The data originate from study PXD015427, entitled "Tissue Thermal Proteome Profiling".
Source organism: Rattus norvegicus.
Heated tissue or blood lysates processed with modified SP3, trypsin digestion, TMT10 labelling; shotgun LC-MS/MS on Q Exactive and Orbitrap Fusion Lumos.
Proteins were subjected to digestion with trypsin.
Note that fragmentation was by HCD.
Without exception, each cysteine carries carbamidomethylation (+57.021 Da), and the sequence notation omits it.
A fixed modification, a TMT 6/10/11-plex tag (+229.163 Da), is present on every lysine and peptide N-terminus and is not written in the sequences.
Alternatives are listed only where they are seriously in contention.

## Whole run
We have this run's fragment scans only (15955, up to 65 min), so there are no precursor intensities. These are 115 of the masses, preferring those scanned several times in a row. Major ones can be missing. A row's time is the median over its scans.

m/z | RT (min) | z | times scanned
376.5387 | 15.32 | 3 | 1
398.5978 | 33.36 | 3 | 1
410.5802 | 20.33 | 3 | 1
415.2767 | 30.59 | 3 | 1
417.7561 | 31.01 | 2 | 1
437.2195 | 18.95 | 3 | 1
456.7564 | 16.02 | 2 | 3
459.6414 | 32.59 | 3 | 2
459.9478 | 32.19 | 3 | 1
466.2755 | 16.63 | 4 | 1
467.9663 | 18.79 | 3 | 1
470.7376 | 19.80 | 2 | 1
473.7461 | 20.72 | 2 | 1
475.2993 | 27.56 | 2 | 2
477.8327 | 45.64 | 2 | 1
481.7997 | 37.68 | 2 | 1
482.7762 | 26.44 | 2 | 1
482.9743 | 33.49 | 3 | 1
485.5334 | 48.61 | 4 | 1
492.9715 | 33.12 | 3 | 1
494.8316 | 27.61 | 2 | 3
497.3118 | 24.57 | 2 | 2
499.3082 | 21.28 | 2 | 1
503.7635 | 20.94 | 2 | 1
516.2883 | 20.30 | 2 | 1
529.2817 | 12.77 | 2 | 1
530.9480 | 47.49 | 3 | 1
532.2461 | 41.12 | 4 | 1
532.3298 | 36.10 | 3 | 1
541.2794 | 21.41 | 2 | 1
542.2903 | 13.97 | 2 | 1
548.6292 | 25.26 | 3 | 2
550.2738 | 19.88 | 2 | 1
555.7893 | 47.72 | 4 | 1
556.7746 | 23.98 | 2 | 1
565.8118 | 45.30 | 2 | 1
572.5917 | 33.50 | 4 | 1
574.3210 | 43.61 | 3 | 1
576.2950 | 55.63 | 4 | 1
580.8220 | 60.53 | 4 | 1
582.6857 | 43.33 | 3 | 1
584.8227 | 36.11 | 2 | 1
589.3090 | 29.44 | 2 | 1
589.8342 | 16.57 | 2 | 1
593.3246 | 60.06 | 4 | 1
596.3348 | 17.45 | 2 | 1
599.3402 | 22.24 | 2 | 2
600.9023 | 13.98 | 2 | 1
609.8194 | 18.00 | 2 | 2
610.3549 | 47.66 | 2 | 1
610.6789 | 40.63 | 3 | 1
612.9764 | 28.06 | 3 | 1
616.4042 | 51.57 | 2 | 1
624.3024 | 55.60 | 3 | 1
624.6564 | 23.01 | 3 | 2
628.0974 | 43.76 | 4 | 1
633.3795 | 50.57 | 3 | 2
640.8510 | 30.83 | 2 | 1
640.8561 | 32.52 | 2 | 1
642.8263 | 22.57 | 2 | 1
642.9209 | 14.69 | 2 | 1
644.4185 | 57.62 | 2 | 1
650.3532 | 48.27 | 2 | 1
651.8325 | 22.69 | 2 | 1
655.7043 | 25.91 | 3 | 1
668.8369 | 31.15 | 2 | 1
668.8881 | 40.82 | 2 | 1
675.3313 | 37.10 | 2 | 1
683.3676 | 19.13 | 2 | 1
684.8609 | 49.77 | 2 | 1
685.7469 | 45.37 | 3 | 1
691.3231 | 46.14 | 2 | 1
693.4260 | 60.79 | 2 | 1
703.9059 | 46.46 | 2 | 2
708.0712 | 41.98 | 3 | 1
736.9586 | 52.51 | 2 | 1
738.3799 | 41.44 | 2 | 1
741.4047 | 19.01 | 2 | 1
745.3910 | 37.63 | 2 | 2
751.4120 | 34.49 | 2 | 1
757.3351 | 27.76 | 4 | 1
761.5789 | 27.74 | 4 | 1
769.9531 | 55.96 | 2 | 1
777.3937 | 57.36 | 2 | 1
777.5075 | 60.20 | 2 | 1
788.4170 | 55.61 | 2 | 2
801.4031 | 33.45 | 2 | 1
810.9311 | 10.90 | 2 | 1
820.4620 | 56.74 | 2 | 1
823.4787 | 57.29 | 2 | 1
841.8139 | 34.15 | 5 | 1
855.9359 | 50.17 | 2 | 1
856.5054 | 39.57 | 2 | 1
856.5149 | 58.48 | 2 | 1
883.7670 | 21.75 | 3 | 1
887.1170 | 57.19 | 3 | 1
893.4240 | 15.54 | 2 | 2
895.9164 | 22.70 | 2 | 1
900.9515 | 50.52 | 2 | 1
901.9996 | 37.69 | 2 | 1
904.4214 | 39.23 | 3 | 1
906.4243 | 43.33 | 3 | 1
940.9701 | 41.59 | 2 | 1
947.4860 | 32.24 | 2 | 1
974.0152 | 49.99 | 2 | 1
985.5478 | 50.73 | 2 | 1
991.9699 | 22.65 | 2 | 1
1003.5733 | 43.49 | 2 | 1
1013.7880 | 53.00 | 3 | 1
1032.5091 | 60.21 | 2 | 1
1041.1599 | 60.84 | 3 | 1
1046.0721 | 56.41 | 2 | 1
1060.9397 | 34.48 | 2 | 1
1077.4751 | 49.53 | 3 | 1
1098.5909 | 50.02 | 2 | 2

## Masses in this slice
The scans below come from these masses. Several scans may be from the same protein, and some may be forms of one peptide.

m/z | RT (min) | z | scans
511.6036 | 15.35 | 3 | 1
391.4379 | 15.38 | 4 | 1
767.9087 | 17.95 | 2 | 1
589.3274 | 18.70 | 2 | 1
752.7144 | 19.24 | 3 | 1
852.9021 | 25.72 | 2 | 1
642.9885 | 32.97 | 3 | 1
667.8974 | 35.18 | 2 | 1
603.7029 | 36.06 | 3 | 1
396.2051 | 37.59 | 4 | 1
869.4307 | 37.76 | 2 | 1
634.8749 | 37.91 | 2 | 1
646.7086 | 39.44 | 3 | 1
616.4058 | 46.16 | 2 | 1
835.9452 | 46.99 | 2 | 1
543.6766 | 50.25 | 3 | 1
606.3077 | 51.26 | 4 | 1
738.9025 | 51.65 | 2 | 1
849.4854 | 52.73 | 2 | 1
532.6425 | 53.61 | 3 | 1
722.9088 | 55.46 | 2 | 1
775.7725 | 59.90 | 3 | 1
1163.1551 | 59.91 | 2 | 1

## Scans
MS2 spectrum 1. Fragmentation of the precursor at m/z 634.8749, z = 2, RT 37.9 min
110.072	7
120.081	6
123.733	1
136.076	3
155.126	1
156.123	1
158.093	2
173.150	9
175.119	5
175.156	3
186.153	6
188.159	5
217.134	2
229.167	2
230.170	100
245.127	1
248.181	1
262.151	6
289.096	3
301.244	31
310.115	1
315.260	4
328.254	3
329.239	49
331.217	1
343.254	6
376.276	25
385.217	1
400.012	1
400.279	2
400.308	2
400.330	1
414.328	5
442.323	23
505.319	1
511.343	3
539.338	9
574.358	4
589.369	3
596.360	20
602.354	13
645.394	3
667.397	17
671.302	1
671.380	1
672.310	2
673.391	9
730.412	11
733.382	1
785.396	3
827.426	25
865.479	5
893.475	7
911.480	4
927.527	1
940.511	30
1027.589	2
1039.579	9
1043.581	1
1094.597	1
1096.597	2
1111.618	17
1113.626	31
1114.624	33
Likeliest peptide: VICAGYK [99%]
What each peak is: 136.076: Y immonium | 230.170: whole tag | 289.096: internal CAG | 301.244: a1 | 329.239: b1 | 376.276: y1 | 414.328: a2 | 442.323: b2 | 539.338: y2 | 574.358: a3 | 596.360: y3 | 602.354: b3 | 645.394: a4 | 667.397: y4 | 673.391: b4 | 730.412: b5 | 827.426: y5 | 865.479: a6 | 893.475: b6 | 940.511: y6

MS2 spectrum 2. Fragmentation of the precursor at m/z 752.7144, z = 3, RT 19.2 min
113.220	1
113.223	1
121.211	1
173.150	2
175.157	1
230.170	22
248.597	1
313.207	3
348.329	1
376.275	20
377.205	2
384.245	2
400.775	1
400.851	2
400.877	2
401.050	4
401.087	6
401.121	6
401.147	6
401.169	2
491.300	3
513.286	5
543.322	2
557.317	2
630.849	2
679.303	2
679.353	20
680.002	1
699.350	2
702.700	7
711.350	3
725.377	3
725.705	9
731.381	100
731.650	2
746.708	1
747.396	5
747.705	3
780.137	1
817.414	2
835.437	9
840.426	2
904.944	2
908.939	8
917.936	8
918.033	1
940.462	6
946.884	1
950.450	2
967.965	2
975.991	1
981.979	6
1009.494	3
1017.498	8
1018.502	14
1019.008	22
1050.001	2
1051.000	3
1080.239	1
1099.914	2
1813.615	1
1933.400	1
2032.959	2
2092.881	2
Likeliest peptide: M[Oxidation]AEGEGKEDQSEDK [90%]
What each peak is: 230.170: whole tag | 376.275: y1 | 377.205: b1 | 384.245: b2-CH4SO | 491.300: y2 | 513.286: b3-CH4SO | 699.350: b5-CH4SO | 711.350: b9++ | 731.381: p-CH4SO+++ | 746.708: p-H2O+++ | 747.396: y9++ | 817.414: y5-H2O | 835.437: y5 | 840.426: y11++ | 904.944: y12++ | 940.462: y13++ | 950.450: y6

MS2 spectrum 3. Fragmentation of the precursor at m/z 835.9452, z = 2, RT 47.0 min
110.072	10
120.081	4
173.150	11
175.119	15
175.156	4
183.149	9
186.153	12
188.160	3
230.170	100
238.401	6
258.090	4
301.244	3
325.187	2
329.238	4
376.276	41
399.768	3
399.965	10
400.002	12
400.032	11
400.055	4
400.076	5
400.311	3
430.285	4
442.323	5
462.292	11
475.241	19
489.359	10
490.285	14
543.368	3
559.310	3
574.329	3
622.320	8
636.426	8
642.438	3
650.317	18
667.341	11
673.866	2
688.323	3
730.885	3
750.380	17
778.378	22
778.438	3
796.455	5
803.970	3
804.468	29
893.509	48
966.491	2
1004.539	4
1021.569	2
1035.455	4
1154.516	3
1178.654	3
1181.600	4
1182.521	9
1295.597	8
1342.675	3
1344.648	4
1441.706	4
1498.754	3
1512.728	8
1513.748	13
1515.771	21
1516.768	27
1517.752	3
Likeliest peptide: PYCQPCFLK [99%]
What each peak is: 120.081: F immonium | 230.170: whole tag | 376.276: y1 | 462.292: a2 | 489.359: y2 | 490.285: b2 | 622.320: a3 | 636.426: y3 | 650.317: b3 | 750.380: a4 | 778.378: b4 | 796.455: y4 | 893.509: y5 | 1004.539: y6-NH3 | 1021.569: y6 | 1035.455: b6 | 1181.600: y7 | 1182.521: b7 | 1295.597: b8 | 1344.648: y8

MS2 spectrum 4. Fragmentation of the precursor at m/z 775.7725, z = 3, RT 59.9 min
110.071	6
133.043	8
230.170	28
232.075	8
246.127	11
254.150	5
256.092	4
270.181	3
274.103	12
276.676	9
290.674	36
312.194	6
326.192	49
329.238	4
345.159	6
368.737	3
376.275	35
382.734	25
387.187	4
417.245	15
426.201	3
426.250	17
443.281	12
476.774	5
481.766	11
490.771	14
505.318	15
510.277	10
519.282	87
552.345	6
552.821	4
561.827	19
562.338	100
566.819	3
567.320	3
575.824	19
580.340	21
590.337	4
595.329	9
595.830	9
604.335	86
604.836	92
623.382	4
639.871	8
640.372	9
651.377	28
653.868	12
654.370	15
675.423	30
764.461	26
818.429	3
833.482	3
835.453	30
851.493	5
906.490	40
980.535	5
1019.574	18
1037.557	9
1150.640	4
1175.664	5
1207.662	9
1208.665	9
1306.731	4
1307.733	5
Likeliest peptide: VNHALSEGLGVIACIGEK [99%]
What each peak is: 110.071: H immonium | 133.043: C(cam) immonium | 230.170: whole tag | 232.075: internal AC | 256.092: internal SEG-H2O | 270.181: internal LGV | 274.103: internal SEG | 290.674: b3++ | 326.192: b4++ | 329.238: b1 | 345.159: internal IAC | 376.275: y1 | 382.734: b5++ | 387.187: internal LSEG | 417.245: b6-H2O++ | 426.250: b6++ | 443.281: b2 | 481.766: b7-H2O++ | 490.771: b7++ | 505.318: y2 | 510.277: b8-H2O++ | 519.282: b8++ | 552.345: a3 | 562.338: y3 | 566.819: b9-H2O++ | 567.320: b9-H2O++ 13C | 575.824: b9++ | 580.340: b3 | 595.329: b10-H2O++ | 595.830: b10-H2O++ 13C | 604.335: b10++ | 604.836: b10++ 13C | 623.382: a4 | 651.377: b4 | 653.868: b11++ | 654.370: b11++ 13C | 675.423: y4 | 764.461: b5 | 818.429: y5-NH3 | 833.482: b6-H2O | 835.453: y5 | 851.493: b6 | 906.490: y6 | 980.535: b7 | 1019.574: y7 | 1037.557: b8 | 1150.640: b9 | 1175.664: y9 | 1207.662: b10 | 1208.665: b10 13C | 1306.731: b11 | 1307.733: b11 13C

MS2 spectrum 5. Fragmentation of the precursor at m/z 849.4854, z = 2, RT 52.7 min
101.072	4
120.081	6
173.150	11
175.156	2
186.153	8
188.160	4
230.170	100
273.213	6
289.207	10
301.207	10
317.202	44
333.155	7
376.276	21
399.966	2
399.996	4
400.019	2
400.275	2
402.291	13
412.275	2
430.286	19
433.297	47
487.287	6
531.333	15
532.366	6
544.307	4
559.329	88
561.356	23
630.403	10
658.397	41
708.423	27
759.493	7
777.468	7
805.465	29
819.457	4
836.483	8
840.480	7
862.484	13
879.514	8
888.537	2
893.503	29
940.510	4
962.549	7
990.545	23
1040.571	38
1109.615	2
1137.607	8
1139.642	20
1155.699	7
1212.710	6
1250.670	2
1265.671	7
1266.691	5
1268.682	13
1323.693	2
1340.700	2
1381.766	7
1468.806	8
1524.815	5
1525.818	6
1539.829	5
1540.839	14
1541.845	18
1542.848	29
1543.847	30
Likeliest peptide: SIEVFGQFQGK [99%]
What each peak is: 101.072: Q immonium | 120.081: F immonium | 230.170: whole tag | 289.207: a1 | 317.202: b1 | 333.155: internal FGQ | 376.276: y1 | 402.291: a2 | 412.275: b2-H2O | 430.286: b2 | 433.297: y2 | 531.333: a3 | 559.329: b3 | 561.356: y3 | 630.403: a4 | 658.397: b4 | 708.423: y4 | 777.468: a5 | 805.465: b5 | 819.457: y5-NH3 | 836.483: y5 | 840.480: p-H2O++ | 862.484: b6 | 893.503: y6 | 962.549: a7 | 990.545: b7 | 1040.571: y7 | 1109.615: a8 | 1137.607: b8 | 1139.642: y8 | 1250.670: y9-H2O | 1265.671: b9 | 1268.682: y9 | 1381.766: y10

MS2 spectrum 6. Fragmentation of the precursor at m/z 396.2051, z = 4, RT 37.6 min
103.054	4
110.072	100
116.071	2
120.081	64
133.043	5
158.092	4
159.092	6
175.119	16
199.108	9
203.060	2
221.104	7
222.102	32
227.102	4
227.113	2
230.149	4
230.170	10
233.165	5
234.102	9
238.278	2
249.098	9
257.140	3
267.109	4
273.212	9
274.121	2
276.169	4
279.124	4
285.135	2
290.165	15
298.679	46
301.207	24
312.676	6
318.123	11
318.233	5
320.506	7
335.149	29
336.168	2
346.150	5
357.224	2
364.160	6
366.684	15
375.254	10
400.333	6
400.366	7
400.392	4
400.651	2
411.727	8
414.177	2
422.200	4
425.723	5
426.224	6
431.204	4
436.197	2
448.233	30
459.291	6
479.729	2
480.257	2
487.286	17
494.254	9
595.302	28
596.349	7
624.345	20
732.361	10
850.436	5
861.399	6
Likeliest peptide: AWHPEHFLCR [99%]
What each peak is: 110.072: H immonium | 120.081: F immonium | 133.043: C(cam) immonium | 158.092: y1-NH3 | 159.092: W immonium | 175.119: y1 | 199.108: internal PE-CO | 227.102: internal PE | 230.170: whole tag | 249.098: internal EH-H2O | 257.140: internal HF-CO | 267.109: internal EH | 273.212: a1 | 274.121: internal LC | 285.135: internal HF | 301.207: b1 | 312.676: b3++ | 318.123: y2-NH3 | 335.149: y2 | 346.150: internal HPE-H2O | 364.160: internal HPE | 366.684: y5++ | 414.177: internal EHF | 422.200: y6-H2O++ | 425.723: b5++ | 426.224: b5++ 13C | 431.204: y6++ | 448.233: y3 | 459.291: a2 | 479.729: y7++ | 487.286: b2 | 494.254: b6++ | 595.302: y4 | 596.349: a3 | 624.345: b3 | 732.361: y5 | 850.436: b5 | 861.399: y6

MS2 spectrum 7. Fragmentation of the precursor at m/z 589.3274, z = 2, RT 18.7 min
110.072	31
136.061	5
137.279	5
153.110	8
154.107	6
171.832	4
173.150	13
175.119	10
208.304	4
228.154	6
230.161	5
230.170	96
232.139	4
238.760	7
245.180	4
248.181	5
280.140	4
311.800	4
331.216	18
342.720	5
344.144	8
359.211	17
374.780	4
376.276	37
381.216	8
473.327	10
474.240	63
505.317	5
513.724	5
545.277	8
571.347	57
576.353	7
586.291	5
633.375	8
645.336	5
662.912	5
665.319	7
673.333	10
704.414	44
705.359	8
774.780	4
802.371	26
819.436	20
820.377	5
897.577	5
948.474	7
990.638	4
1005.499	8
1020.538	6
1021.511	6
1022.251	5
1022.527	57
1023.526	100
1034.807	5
Likeliest peptide: EDAGAEK [99%]
What each peak is: 230.170: whole tag | 331.216: a1 | 359.211: b1 | 376.276: y1 | 474.240: b2 | 505.317: y2 | 545.277: b3 | 576.353: y3 | 633.375: y4 | 645.336: a5 | 673.333: b5 | 704.414: y5 | 802.371: b6 | 819.436: y6

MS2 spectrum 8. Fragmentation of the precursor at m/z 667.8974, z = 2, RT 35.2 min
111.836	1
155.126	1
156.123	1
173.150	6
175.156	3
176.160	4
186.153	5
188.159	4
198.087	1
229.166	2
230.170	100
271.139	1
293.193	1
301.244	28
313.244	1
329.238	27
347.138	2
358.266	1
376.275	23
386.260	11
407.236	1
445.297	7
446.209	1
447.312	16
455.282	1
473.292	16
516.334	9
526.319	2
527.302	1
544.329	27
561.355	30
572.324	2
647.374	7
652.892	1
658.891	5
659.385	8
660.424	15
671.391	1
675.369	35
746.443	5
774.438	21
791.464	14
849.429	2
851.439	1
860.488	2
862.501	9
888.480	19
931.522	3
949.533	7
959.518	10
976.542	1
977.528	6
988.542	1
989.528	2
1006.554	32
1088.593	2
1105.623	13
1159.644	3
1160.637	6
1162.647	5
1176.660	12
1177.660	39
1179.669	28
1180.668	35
Likeliest peptide: VGSAMVNAK [99%]
What each peak is: 230.170: whole tag | 301.244: a1 | 329.238: b1 | 347.138: internal GSAM | 358.266: a2 | 376.275: y1 | 386.260: b2 | 445.297: a3 | 447.312: y2 | 455.282: b3-H2O | 473.292: b3 | 516.334: a4 | 526.319: b4-H2O | 544.329: b4 | 561.355: y3 | 647.374: a5 | 658.891: p-H2O++ | 659.385: p-NH3++ | 660.424: y4 | 675.369: b5 | 746.443: a6 | 774.438: b6 | 791.464: y5 | 860.488: a7 | 862.501: y6 | 888.480: b7 | 931.522: y7-H2O | 949.533: y7 | 959.518: b8 | 988.542: y8-H2O | 989.528: y8-NH3 | 1006.554: y8

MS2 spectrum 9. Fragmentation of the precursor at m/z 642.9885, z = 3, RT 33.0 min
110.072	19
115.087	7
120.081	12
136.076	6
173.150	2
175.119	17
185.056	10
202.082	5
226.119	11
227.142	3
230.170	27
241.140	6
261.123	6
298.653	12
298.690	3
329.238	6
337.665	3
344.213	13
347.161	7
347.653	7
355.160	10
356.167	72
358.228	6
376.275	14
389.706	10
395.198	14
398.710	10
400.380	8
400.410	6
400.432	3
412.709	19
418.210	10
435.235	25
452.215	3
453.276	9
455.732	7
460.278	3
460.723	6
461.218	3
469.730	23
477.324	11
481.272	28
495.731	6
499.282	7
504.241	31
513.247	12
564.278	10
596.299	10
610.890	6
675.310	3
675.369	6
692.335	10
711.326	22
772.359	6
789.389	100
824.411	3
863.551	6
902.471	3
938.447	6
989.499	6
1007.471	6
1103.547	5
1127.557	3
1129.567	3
Likeliest peptide: NHN[Deamidated]DLNSLPQEPYR [99%]
What each peak is: 110.072: H immonium | 136.076: Y immonium | 175.119: y1 | 202.082: internal NS | 226.119: internal PQ | 230.170: whole tag | 241.140: b2++ | 261.123: internal PY | 298.653: b3++ | 337.665: y5-H2O++ | 344.213: b1 | 347.161: b4-H2O++ | 347.653: b4-NH3++ | 355.160: internal PQE | 356.167: b4++ | 395.198: y6++ | 412.709: b5++ | 418.210: y3-NH3 | 435.235: y3 | 452.215: internal PQEP | 453.276: a2 | 460.723: b6-H2O++ | 461.218: b6-NH3++ | 469.730: b6++ | 481.272: b2 | 504.241: b7-H2O++ | 513.247: b7++ | 564.278: y4 | 596.299: b3 | 675.310: y5-NH3 | 692.335: y5 | 711.326: b4 | 772.359: y6-NH3 | 789.389: y6 | 824.411: b5 | 902.471: y7 | 938.447: b6 | 989.499: y8 | 1007.471: b7-H2O | 1103.547: y9

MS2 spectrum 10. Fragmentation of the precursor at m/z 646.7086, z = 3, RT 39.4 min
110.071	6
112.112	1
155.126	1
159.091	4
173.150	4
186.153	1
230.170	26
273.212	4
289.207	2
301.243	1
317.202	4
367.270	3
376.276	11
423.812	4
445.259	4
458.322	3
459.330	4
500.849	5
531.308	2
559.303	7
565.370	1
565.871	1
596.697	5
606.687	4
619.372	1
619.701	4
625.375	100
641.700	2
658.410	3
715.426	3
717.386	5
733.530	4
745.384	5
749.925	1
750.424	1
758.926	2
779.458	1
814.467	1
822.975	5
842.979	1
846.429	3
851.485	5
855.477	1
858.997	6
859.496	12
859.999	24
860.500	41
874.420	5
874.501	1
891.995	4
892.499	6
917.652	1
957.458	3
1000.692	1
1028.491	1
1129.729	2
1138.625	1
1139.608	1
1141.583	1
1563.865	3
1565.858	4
Likeliest peptide: SQNWEM[Oxidation]AIKK [99%]
What each peak is: 159.091: W immonium | 230.170: whole tag | 289.207: a1 | 317.202: b1 | 367.270: y2++ | 376.276: y1 | 423.812: y3++ | 445.259: b2 | 459.330: y4++ | 531.308: a3 | 559.303: b3 | 625.375: p-CH4SO+++ | 717.386: a4 | 733.530: y2 | 745.384: b4 | 846.429: a5 | 874.420: b5 | 917.652: y4 | 957.458: b6-CH4SO | 1000.692: y5-CH4SO | 1129.729: y6-CH4SO | 1141.583: b8-CH4SO

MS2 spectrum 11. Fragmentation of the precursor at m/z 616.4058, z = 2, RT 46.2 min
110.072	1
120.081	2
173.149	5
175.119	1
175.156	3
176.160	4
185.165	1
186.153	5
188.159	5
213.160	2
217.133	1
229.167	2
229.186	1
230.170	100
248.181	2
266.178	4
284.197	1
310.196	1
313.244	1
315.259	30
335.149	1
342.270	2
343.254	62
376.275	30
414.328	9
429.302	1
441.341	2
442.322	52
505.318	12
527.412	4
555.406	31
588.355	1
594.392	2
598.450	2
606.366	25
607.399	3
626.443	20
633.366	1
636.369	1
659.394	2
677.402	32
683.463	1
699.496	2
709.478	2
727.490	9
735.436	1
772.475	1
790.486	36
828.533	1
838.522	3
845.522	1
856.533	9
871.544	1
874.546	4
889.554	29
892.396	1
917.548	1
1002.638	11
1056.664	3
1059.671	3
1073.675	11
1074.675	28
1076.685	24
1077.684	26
Likeliest peptide: LVLATEK [99%]
What each peak is: 185.165: internal VL-CO | 213.160: internal VL | 230.170: whole tag | 284.197: internal VLA | 315.259: a1 | 343.254: b1 | 376.275: y1 | 414.328: a2 | 442.322: b2 | 505.318: y2 | 527.412: a3 | 555.406: b3 | 588.355: y3-H2O | 598.450: a4 | 606.366: y3 | 607.399: p-H2O++ | 626.443: b4 | 659.394: y4-H2O | 677.402: y4 | 699.496: a5 | 709.478: b5-H2O | 727.490: b5 | 772.475: y5-H2O | 790.486: y5 | 828.533: a6 | 838.522: b6-H2O | 856.533: b6 | 871.544: y6-H2O | 889.554: y6

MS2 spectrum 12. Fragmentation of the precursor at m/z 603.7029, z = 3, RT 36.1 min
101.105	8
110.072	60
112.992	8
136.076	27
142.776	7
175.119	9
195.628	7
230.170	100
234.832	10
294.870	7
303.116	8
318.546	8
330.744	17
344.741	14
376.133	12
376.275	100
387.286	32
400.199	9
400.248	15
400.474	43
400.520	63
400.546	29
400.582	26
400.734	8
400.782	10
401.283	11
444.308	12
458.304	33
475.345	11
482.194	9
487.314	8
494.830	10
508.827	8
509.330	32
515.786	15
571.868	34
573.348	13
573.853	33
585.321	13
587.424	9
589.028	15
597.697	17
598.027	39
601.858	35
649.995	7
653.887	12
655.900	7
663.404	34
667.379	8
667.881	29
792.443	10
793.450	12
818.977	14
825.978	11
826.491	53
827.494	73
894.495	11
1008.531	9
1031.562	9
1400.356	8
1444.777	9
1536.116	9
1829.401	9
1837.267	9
Likeliest peptide: KTLNTEGMVK selected as M+1 [99%]
What each peak is: 230.170: whole tag | 344.741: b2++ | 376.275: y1 | 401.283: b3++ | 458.304: b4++ | 475.345: y2 | 508.827: b5++ | 509.330: b5++ 13C | 573.348: b6++ | 573.853: b6++ 13C | 587.424: b1 | 597.697: p-NH3+++ | 598.027: p-NH3+++ 13C | 601.858: b7++ | 663.404: y4 | 667.379: b8++ | 667.881: b8++ 13C | 792.443: y5 | 793.450: y5 13C

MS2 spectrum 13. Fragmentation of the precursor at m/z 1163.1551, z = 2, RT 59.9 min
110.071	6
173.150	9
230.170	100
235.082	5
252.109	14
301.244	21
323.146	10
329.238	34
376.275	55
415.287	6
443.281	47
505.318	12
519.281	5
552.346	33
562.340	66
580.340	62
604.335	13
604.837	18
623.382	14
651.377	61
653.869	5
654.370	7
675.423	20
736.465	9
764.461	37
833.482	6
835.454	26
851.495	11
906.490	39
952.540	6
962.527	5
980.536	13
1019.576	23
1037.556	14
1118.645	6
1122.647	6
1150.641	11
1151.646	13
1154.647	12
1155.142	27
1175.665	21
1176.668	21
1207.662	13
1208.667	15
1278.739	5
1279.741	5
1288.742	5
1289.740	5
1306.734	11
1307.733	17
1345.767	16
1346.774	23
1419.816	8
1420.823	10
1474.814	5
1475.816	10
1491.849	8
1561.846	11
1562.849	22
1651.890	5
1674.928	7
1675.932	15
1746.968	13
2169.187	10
Same neutral mass as scan 4, at another charge and at about the same time. The peaks in common include that scan's y1, y2, y3, y4, y5, y6, y7 and y9.
Likeliest peptide: VNHALSEGLGVIACIGEK [99%]
What each peak is: 110.071: H immonium | 230.170: whole tag | 252.109: internal NH | 301.244: a1 | 323.146: internal NHA | 329.238: b1 | 376.275: y1 | 415.287: a2 | 443.281: b2 | 505.318: y2 | 552.346: a3 | 562.340: y3 | 580.340: b3 | 604.335: b10++ | 604.837: b10++ 13C | 623.382: a4 | 651.377: b4 | 653.869: b11++ | 654.370: b11++ 13C | 675.423: y4 | 736.465: a5 | 764.461: b5 | 833.482: b6-H2O | 835.454: y5 | 851.495: b6 | 906.490: y6 | 952.540: a7 | 962.527: b7-H2O | 980.536: b7 | 1019.576: y7 | 1037.556: b8 | 1118.645: y8 | 1122.647: a9 | 1150.641: b9 | 1151.646: b9 13C | 1154.647: p-NH3++ | 1155.142: p-NH3++ 13C | 1175.665: y9 | 1176.668: y9 13C | 1207.662: b10 | 1208.667: b10 13C | 1278.739: a11 | 1279.741: a11 13C | 1288.742: y10 | 1289.740: y10 13C | 1306.734: b11 | 1307.733: b11 13C | 1345.767: y11 | 1346.774: y11 13C | 1419.816: b12 | 1420.823: b12 13C | 1474.814: y12 | 1561.846: y13 | 1674.928: y14

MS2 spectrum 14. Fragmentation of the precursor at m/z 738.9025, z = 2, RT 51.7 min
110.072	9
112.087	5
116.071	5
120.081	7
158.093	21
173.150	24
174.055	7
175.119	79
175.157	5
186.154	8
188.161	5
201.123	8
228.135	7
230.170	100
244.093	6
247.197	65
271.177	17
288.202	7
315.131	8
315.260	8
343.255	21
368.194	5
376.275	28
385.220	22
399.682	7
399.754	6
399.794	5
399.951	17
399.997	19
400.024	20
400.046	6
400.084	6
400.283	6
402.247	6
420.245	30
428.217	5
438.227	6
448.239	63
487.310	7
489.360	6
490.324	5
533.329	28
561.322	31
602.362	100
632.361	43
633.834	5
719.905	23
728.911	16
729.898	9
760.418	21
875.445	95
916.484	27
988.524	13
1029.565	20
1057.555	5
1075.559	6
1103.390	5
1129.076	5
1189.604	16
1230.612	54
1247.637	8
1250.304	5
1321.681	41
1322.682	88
Likeliest peptide: W[Dioxidation]IAQDLSNLR [90%]
What each peak is: 112.087: R-NH3 immonium | 158.093: y1-NH3 | 175.119: y1 | 201.123: internal LS | 228.135: internal NL | 230.170: whole tag | 244.093: internal QD | 271.177: y2-NH3 | 288.202: y2 | 315.131: internal AQD | 385.220: y3-NH3 | 402.247: y3 | 420.245: a1 | 428.217: internal IAQD | 448.239: b1 | 533.329: a2 | 561.322: b2 | 602.362: y5 | 632.361: b3 | 729.898: p-H2O++ | 760.418: b4 | 875.445: b5 | 916.484: y8 | 988.524: b6 | 1029.565: y9 | 1057.555: b7-H2O | 1075.559: b7 | 1189.604: b8

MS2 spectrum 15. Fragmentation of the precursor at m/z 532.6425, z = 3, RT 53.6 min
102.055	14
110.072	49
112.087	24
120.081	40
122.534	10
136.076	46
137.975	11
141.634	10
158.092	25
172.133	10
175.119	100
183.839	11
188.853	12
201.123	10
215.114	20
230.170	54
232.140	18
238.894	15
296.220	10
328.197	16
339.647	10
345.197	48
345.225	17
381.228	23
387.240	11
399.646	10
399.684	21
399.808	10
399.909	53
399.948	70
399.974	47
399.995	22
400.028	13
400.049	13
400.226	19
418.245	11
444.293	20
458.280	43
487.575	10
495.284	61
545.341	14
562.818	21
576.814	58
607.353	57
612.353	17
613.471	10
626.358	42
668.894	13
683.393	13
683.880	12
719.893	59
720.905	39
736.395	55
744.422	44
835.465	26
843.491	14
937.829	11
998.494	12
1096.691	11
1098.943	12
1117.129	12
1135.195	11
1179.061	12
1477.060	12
Likeliest peptide: DLFRVEYVIGR [99%]
What each peak is: 102.055: E immonium | 112.087: R-NH3 immonium | 120.081: F immonium | 136.076: Y immonium | 158.092: y1-NH3 | 175.119: y1 | 215.114: y2-NH3 | 230.170: whole tag | 232.140: y2 | 328.197: y3-NH3 | 345.197: b1 | 345.225: y3 | 381.228: b4++ | 444.293: y4 | 458.280: b2 | 495.284: b6++ | 576.814: b7++ | 607.353: y5 | 736.395: y6 | 744.422: b4-NH3 | 835.465: y7 | 843.491: b5-NH3

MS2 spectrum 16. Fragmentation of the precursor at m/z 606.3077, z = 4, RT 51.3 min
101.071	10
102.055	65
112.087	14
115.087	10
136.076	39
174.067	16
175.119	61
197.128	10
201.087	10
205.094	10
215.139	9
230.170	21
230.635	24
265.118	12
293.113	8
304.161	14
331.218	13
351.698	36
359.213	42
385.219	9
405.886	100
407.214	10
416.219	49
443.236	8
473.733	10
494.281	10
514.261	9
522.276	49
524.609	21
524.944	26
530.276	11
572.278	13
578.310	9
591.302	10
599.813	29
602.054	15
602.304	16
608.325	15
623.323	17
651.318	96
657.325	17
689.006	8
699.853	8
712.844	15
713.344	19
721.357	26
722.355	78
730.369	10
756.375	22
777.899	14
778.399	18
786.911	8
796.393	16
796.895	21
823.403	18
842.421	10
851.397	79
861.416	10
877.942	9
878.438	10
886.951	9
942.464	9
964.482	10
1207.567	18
Likeliest peptide: EYEAEIQDLRDELERER [99%]
What each peak is: 101.071: Q immonium | 102.055: E immonium | 112.087: R-NH3 immonium | 136.076: Y immonium | 175.119: y1 | 201.087: internal EA | 230.170: whole tag | 230.635: y3++ | 265.118: internal YE-CO | 293.113: internal YE | 304.161: y2 | 331.218: a1 | 351.698: y5++ | 359.213: b1 | 385.219: internal DLR | 405.886: y9+++ | 407.214: y6-H2O++ | 416.219: y6++ | 443.236: y3-NH3 | 473.733: y7++ | 494.281: a2 | 514.261: internal LRDE | 522.276: b2 | 524.609: y12+++ | 524.944: y12+++ 13C | 572.278: y4-NH3 | 591.302: y14+++ | 599.813: y9-NH3++ | 602.054: p-NH3++++ | 602.304: p-NH3++++ 13C | 608.325: y9++ | 623.323: a3 | 651.318: b3 | 657.325: y10-NH3++ | 721.357: y11-NH3++ | 722.355: b4 | 730.369: b10-NH3++ | 777.899: y12-NH3++ | 778.399: y12-NH3++ 13C | 796.393: b11++ | 796.895: b11++ 13C | 823.403: a5 | 842.421: y13-NH3++ | 851.397: b5 | 877.942: y14-NH3++ | 878.438: y14-NH3++ 13C | 942.464: y15-NH3++ | 964.482: b6 | 1207.567: b8

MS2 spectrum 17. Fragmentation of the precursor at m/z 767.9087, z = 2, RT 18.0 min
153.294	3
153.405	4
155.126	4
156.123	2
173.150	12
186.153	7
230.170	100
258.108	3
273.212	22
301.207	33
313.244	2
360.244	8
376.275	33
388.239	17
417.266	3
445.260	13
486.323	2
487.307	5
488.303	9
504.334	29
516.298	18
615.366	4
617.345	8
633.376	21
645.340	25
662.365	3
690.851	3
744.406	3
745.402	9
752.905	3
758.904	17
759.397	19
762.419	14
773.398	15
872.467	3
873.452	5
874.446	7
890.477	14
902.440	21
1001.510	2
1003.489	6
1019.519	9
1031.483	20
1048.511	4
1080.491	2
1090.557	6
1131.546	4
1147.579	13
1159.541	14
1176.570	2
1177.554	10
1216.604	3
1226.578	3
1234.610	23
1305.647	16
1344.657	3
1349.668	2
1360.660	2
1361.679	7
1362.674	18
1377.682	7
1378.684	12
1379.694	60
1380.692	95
Likeliest peptide: ASGAEQEEQK [99%]
What each peak is: 230.170: whole tag | 258.108: internal EQ | 273.212: a1 | 301.207: b1 | 360.244: a2 | 376.275: y1 | 388.239: b2 | 417.266: a3 | 445.260: b3 | 486.323: y2-H2O | 487.307: y2-NH3 | 488.303: a4 | 504.334: y2 | 516.298: b4 | 615.366: y3-H2O | 617.345: a5 | 633.376: y3 | 645.340: b5 | 744.406: y4-H2O | 745.402: a6 | 758.904: p-H2O++ | 759.397: p-NH3++ | 762.419: y4 | 773.398: b6 | 872.467: y5-H2O | 873.452: y5-NH3 | 874.446: a7 | 890.477: y5 | 902.440: b7 | 1001.510: y6-H2O | 1003.489: a8 | 1019.519: y6 | 1031.483: b8 | 1090.557: y7 | 1131.546: a9 | 1147.579: y8 | 1159.541: b9 | 1216.604: y9-H2O | 1234.610: y9

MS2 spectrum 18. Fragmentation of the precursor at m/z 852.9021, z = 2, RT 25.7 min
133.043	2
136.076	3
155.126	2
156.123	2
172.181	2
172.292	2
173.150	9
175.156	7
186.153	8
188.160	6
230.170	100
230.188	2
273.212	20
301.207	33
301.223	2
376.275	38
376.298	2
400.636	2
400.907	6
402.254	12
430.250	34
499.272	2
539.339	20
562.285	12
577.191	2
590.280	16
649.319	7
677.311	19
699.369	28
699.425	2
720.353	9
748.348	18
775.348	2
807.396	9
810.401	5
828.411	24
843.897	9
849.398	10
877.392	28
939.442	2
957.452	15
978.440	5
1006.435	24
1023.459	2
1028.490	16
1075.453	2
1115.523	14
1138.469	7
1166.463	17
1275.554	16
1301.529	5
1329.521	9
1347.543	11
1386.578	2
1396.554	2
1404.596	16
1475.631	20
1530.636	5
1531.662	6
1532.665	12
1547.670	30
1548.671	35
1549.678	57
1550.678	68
Likeliest peptide: AECSAEECYK [99%]
What each peak is: 133.043: C(cam) immonium | 136.076: Y immonium | 230.170: whole tag | 273.212: a1 | 301.207: b1 | 376.275: y1 | 402.254: a2 | 430.250: b2 | 539.339: y2 | 562.285: a3 | 590.280: b3 | 649.319: a4 | 677.311: b4 | 699.369: y3 | 720.353: a5 | 748.348: b5 | 810.401: y4-H2O | 828.411: y4 | 843.897: p-H2O++ | 849.398: a6 | 877.392: b6 | 939.442: y5-H2O | 957.452: y5 | 978.440: a7 | 1006.435: b7 | 1028.490: y6 | 1115.523: y7 | 1138.469: a8 | 1166.463: b8 | 1275.554: y8 | 1301.529: a9 | 1329.521: b9 | 1386.578: y9-H2O | 1404.596: y9

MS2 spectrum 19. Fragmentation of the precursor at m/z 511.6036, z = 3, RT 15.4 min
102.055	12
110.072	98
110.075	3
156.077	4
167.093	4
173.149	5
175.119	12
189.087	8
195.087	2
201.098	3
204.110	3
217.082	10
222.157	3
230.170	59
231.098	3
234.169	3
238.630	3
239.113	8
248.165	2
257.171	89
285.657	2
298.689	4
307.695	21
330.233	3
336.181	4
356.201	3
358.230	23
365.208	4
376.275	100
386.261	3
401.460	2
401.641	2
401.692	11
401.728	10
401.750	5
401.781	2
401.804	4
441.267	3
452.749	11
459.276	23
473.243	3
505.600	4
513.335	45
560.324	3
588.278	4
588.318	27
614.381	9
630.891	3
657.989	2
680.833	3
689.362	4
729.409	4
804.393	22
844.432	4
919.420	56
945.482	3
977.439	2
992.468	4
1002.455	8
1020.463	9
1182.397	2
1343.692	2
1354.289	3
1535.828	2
Likeliest peptide: QTETDDTHK [99%]
What each peak is: 102.055: E immonium | 110.072: H immonium | 189.087: internal TD-CO | 217.082: internal TD | 230.170: whole tag | 231.098: internal TE | 239.113: internal TH | 257.171: y2++ | 298.689: y3-H2O++ | 307.695: y3++ | 330.233: a1 | 356.201: y4-H2O++ | 358.230: b1 | 365.208: y4++ | 376.275: y1 | 441.267: b2-H2O | 459.276: b2 | 473.243: y6++ | 505.600: p-H2O+++ | 513.335: y2 | 560.324: a3 | 588.318: b3 | 614.381: y3 | 689.362: b4 | 729.409: y4 | 804.393: b5 | 844.432: y5 | 919.420: b6 | 945.482: y6 | 992.468: a7 | 1002.455: b7-H2O | 1020.463: b7

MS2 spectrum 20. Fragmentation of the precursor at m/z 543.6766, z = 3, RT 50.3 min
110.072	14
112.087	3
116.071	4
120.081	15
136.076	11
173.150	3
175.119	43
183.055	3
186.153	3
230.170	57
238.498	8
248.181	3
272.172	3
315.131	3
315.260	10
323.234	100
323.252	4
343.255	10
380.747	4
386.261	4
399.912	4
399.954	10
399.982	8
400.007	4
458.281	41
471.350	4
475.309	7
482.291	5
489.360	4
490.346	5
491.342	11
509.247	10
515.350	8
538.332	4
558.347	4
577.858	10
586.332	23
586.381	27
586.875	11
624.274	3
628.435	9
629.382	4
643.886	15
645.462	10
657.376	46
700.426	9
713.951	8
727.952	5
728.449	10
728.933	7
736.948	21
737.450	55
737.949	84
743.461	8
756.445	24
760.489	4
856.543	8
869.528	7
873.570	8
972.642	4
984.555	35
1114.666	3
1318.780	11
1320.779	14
Likeliest peptide: LDQAVLDLKR [99%]
What each peak is: 112.087: R-NH3 immonium | 175.119: y1 | 230.170: whole tag | 315.131: internal DQA | 315.260: a1 | 323.234: y3++ | 343.255: b1 | 380.747: y4++ | 458.281: b2 | 471.350: internal LK | 515.350: y2-NH3 | 558.347: a3 | 577.858: y8-NH3++ | 628.435: y3-NH3 | 629.382: a4 | 643.886: y9++ | 645.462: y3 | 657.376: b4 | 727.952: b9++ | 728.449: a5 | 743.461: y4-NH3 | 756.445: b5 | 760.489: y4 | 856.543: y5-NH3 | 869.528: b6 | 873.570: y5 | 972.642: y6 | 984.555: b7

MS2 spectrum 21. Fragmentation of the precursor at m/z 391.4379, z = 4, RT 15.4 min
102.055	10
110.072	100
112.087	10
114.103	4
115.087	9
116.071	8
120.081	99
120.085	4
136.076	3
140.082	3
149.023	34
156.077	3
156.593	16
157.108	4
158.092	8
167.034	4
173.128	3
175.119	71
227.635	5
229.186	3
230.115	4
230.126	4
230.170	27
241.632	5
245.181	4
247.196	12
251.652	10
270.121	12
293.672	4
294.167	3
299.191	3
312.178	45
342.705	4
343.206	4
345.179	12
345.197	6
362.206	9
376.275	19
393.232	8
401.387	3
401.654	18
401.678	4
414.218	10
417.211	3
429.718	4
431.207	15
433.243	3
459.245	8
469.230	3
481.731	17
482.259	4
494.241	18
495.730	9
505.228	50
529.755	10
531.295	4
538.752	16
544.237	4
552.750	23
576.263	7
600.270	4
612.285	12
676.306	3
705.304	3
Likeliest peptide: CDAERENFHR [99%]
What each peak is: 102.055: E immonium | 110.072: H immonium | 112.087: R-NH3 immonium | 120.081: F immonium | 156.593: y2++ | 157.108: y1-H2O | 158.092: y1-NH3 | 175.119: y1 | 230.126: y3++ | 230.170: whole tag | 294.167: y2-H2O | 312.178: y2 | 362.206: a1 | 429.718: y6++ | 431.207: b5++ | 459.245: y3 | 494.241: y7++ | 495.730: b6++ | 505.228: b2 | 529.755: y8++ | 544.237: b7-NH3++ | 552.750: b7++ | 576.263: b3 | 705.304: b4

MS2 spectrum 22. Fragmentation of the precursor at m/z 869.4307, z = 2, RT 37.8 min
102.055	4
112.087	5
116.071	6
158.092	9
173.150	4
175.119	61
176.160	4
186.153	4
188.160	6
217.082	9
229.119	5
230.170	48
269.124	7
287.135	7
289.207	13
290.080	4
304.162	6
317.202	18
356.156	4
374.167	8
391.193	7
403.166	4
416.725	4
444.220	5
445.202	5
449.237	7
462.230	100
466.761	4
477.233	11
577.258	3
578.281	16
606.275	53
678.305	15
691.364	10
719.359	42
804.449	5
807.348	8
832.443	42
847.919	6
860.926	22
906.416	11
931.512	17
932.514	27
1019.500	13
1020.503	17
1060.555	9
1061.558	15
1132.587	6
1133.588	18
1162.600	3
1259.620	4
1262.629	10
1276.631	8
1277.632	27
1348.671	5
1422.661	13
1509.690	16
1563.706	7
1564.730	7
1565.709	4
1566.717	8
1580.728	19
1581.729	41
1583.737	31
Likeliest peptide: SCEILVETDASER [99%]
What each peak is: 102.055: E immonium | 112.087: R-NH3 immonium | 158.092: y1-NH3 | 175.119: y1 | 217.082: internal TD | 229.119: internal VE | 230.170: whole tag | 287.135: y2-NH3 | 289.207: a1 | 290.080: internal CE | 304.162: y2 | 317.202: b1 | 374.167: y3-NH3 | 391.193: y3 | 403.166: internal CEI | 444.220: y4-H2O | 445.202: y4-NH3 | 449.237: a2 | 462.230: y4 | 477.233: b2 | 577.258: y5 | 578.281: a3 | 606.275: b3 | 678.305: y6 | 691.364: a4 | 719.359: b4 | 804.449: a5 | 807.348: y7 | 832.443: b5 | 906.416: y8 | 931.512: b6 | 1019.500: y9 | 1060.555: b7 | 1132.587: y10 | 1276.631: b9

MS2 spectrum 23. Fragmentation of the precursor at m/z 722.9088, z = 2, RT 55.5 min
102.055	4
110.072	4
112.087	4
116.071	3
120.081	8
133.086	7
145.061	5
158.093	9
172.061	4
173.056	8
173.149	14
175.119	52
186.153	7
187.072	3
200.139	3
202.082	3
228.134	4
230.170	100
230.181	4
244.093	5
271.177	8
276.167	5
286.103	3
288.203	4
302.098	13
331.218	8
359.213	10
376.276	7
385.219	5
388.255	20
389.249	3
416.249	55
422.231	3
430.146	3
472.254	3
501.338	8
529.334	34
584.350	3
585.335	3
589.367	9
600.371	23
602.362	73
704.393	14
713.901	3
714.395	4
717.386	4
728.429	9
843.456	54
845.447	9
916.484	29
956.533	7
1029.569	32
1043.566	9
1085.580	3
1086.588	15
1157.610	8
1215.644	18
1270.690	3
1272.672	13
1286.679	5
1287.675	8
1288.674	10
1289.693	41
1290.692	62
Relative to scan 14, the neutral mass is about 31.99 Da lighter. Shared peaks include scan 14's y1, y2, y5, y8 and y9. Shifted by that mass: that scan's b1 to 416.249, b2 to 529.334, b3 to 600.371, b4 to 728.429, b5 to 843.456.
Likeliest peptide: WIAQDLSNLR [99%]
What each peak is: 112.087: R-NH3 immonium | 158.093: y1-NH3 | 175.119: y1 | 200.139: internal NL-CO | 202.082: internal SN | 228.134: internal NL | 230.170: whole tag | 244.093: internal QD | 271.177: y2-NH3 | 288.203: y2 | 385.219: y3-NH3 | 388.255: a1 | 416.249: b1 | 472.254: y4-NH3 | 501.338: a2 | 529.334: b2 | 584.350: y5-H2O | 585.335: y5-NH3 | 600.371: b3 | 602.362: y5 | 713.901: p-H2O++ | 714.395: p-NH3++ | 717.386: y6 | 728.429: b4 | 843.456: b5 | 845.447: y7 | 916.484: y8 | 956.533: b6 | 1029.569: y9 | 1043.566: b7 | 1157.610: b8 | 1270.690: b9

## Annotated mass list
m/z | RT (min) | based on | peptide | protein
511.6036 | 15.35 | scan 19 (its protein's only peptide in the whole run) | QTETDDTHK | Gvin1 (rests on one peptide)
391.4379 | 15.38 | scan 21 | CDAERENFHR | Unc45a
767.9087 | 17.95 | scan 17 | ASGAEQEEQK | Gimap4
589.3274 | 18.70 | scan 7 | EDAGAEK | Unc45a
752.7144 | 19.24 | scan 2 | M[Oxidation]AEGEGKEDQSEDK | Tgfb1i1
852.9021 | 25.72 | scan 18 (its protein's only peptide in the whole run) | AECSAEECYK | Me1 (rests on one peptide)
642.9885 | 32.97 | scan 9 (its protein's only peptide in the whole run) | NHN[Deamidated]DLNSLPQEPYR | Gaa (rests on one peptide)
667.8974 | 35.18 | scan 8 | VGSAMVNAK | F13a1
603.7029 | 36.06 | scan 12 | KTLNTEGMVK selected as M+1 | F13a1
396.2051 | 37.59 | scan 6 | AWHPEHFLCR | Tgfb1i1
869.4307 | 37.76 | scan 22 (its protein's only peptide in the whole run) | SCEILVETDASER | Cd300le (rests on one peptide)
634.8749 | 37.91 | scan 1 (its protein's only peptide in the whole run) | VICAGYK | F11 (rests on one peptide)
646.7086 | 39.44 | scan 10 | SQNWEM[Oxidation]AIKK | Ppid
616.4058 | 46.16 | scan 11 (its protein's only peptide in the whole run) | LVLATEK | Agt (rests on one peptide)
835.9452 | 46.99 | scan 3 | PYCQPCFLK | Tgfb1i1
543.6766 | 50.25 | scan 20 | LDQAVLDLKR | Unc45a
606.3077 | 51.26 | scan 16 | EYEAEIQDLRDELERER | Gimap4
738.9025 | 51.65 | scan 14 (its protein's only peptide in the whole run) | W[Dioxidation]IAQDLSNLR | Prxl2b (rests on one peptide)
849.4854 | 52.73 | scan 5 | SIEVFGQFQGK | C9
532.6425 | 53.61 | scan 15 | DLFRVEYVIGR | F13a1
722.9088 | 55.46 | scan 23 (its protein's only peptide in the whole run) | WIAQDLSNLR | Prxl2b (rests on one peptide)
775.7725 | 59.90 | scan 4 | VNHALSEGLGVIACIGEK | Tpi1
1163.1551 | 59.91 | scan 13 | VNHALSEGLGVIACIGEK | Tpi1

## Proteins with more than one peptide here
- Scans 2, 3 and 6: 3 peptides of Transforming growth factor beta-1-induced transcript 1 protein (Tgfb1i1, Q99PD6). These scans cover residues 120-133, 246-255 and 450-458 of its 461 residues.
- Scans 7, 20 and 21: 3 peptides of Protein unc-45 homolog A (Unc45a, Q32PZ3). These scans cover residues 108-117, 184-190 and 384-393 of its 944 residues.
- Scans 8, 12 and 15: 3 peptides of Coagulation factor XIII A chain (F13a1, O08619). These scans cover residues 98-108, 262-270 and 505-514 of its 732 residues.
- Scans 16 and 17: 2 peptides of GTPase IMAP family member 4 (Gimap4, Q8K3K9). These scans cover residues 193-202 and 258-274 of its 310 residues.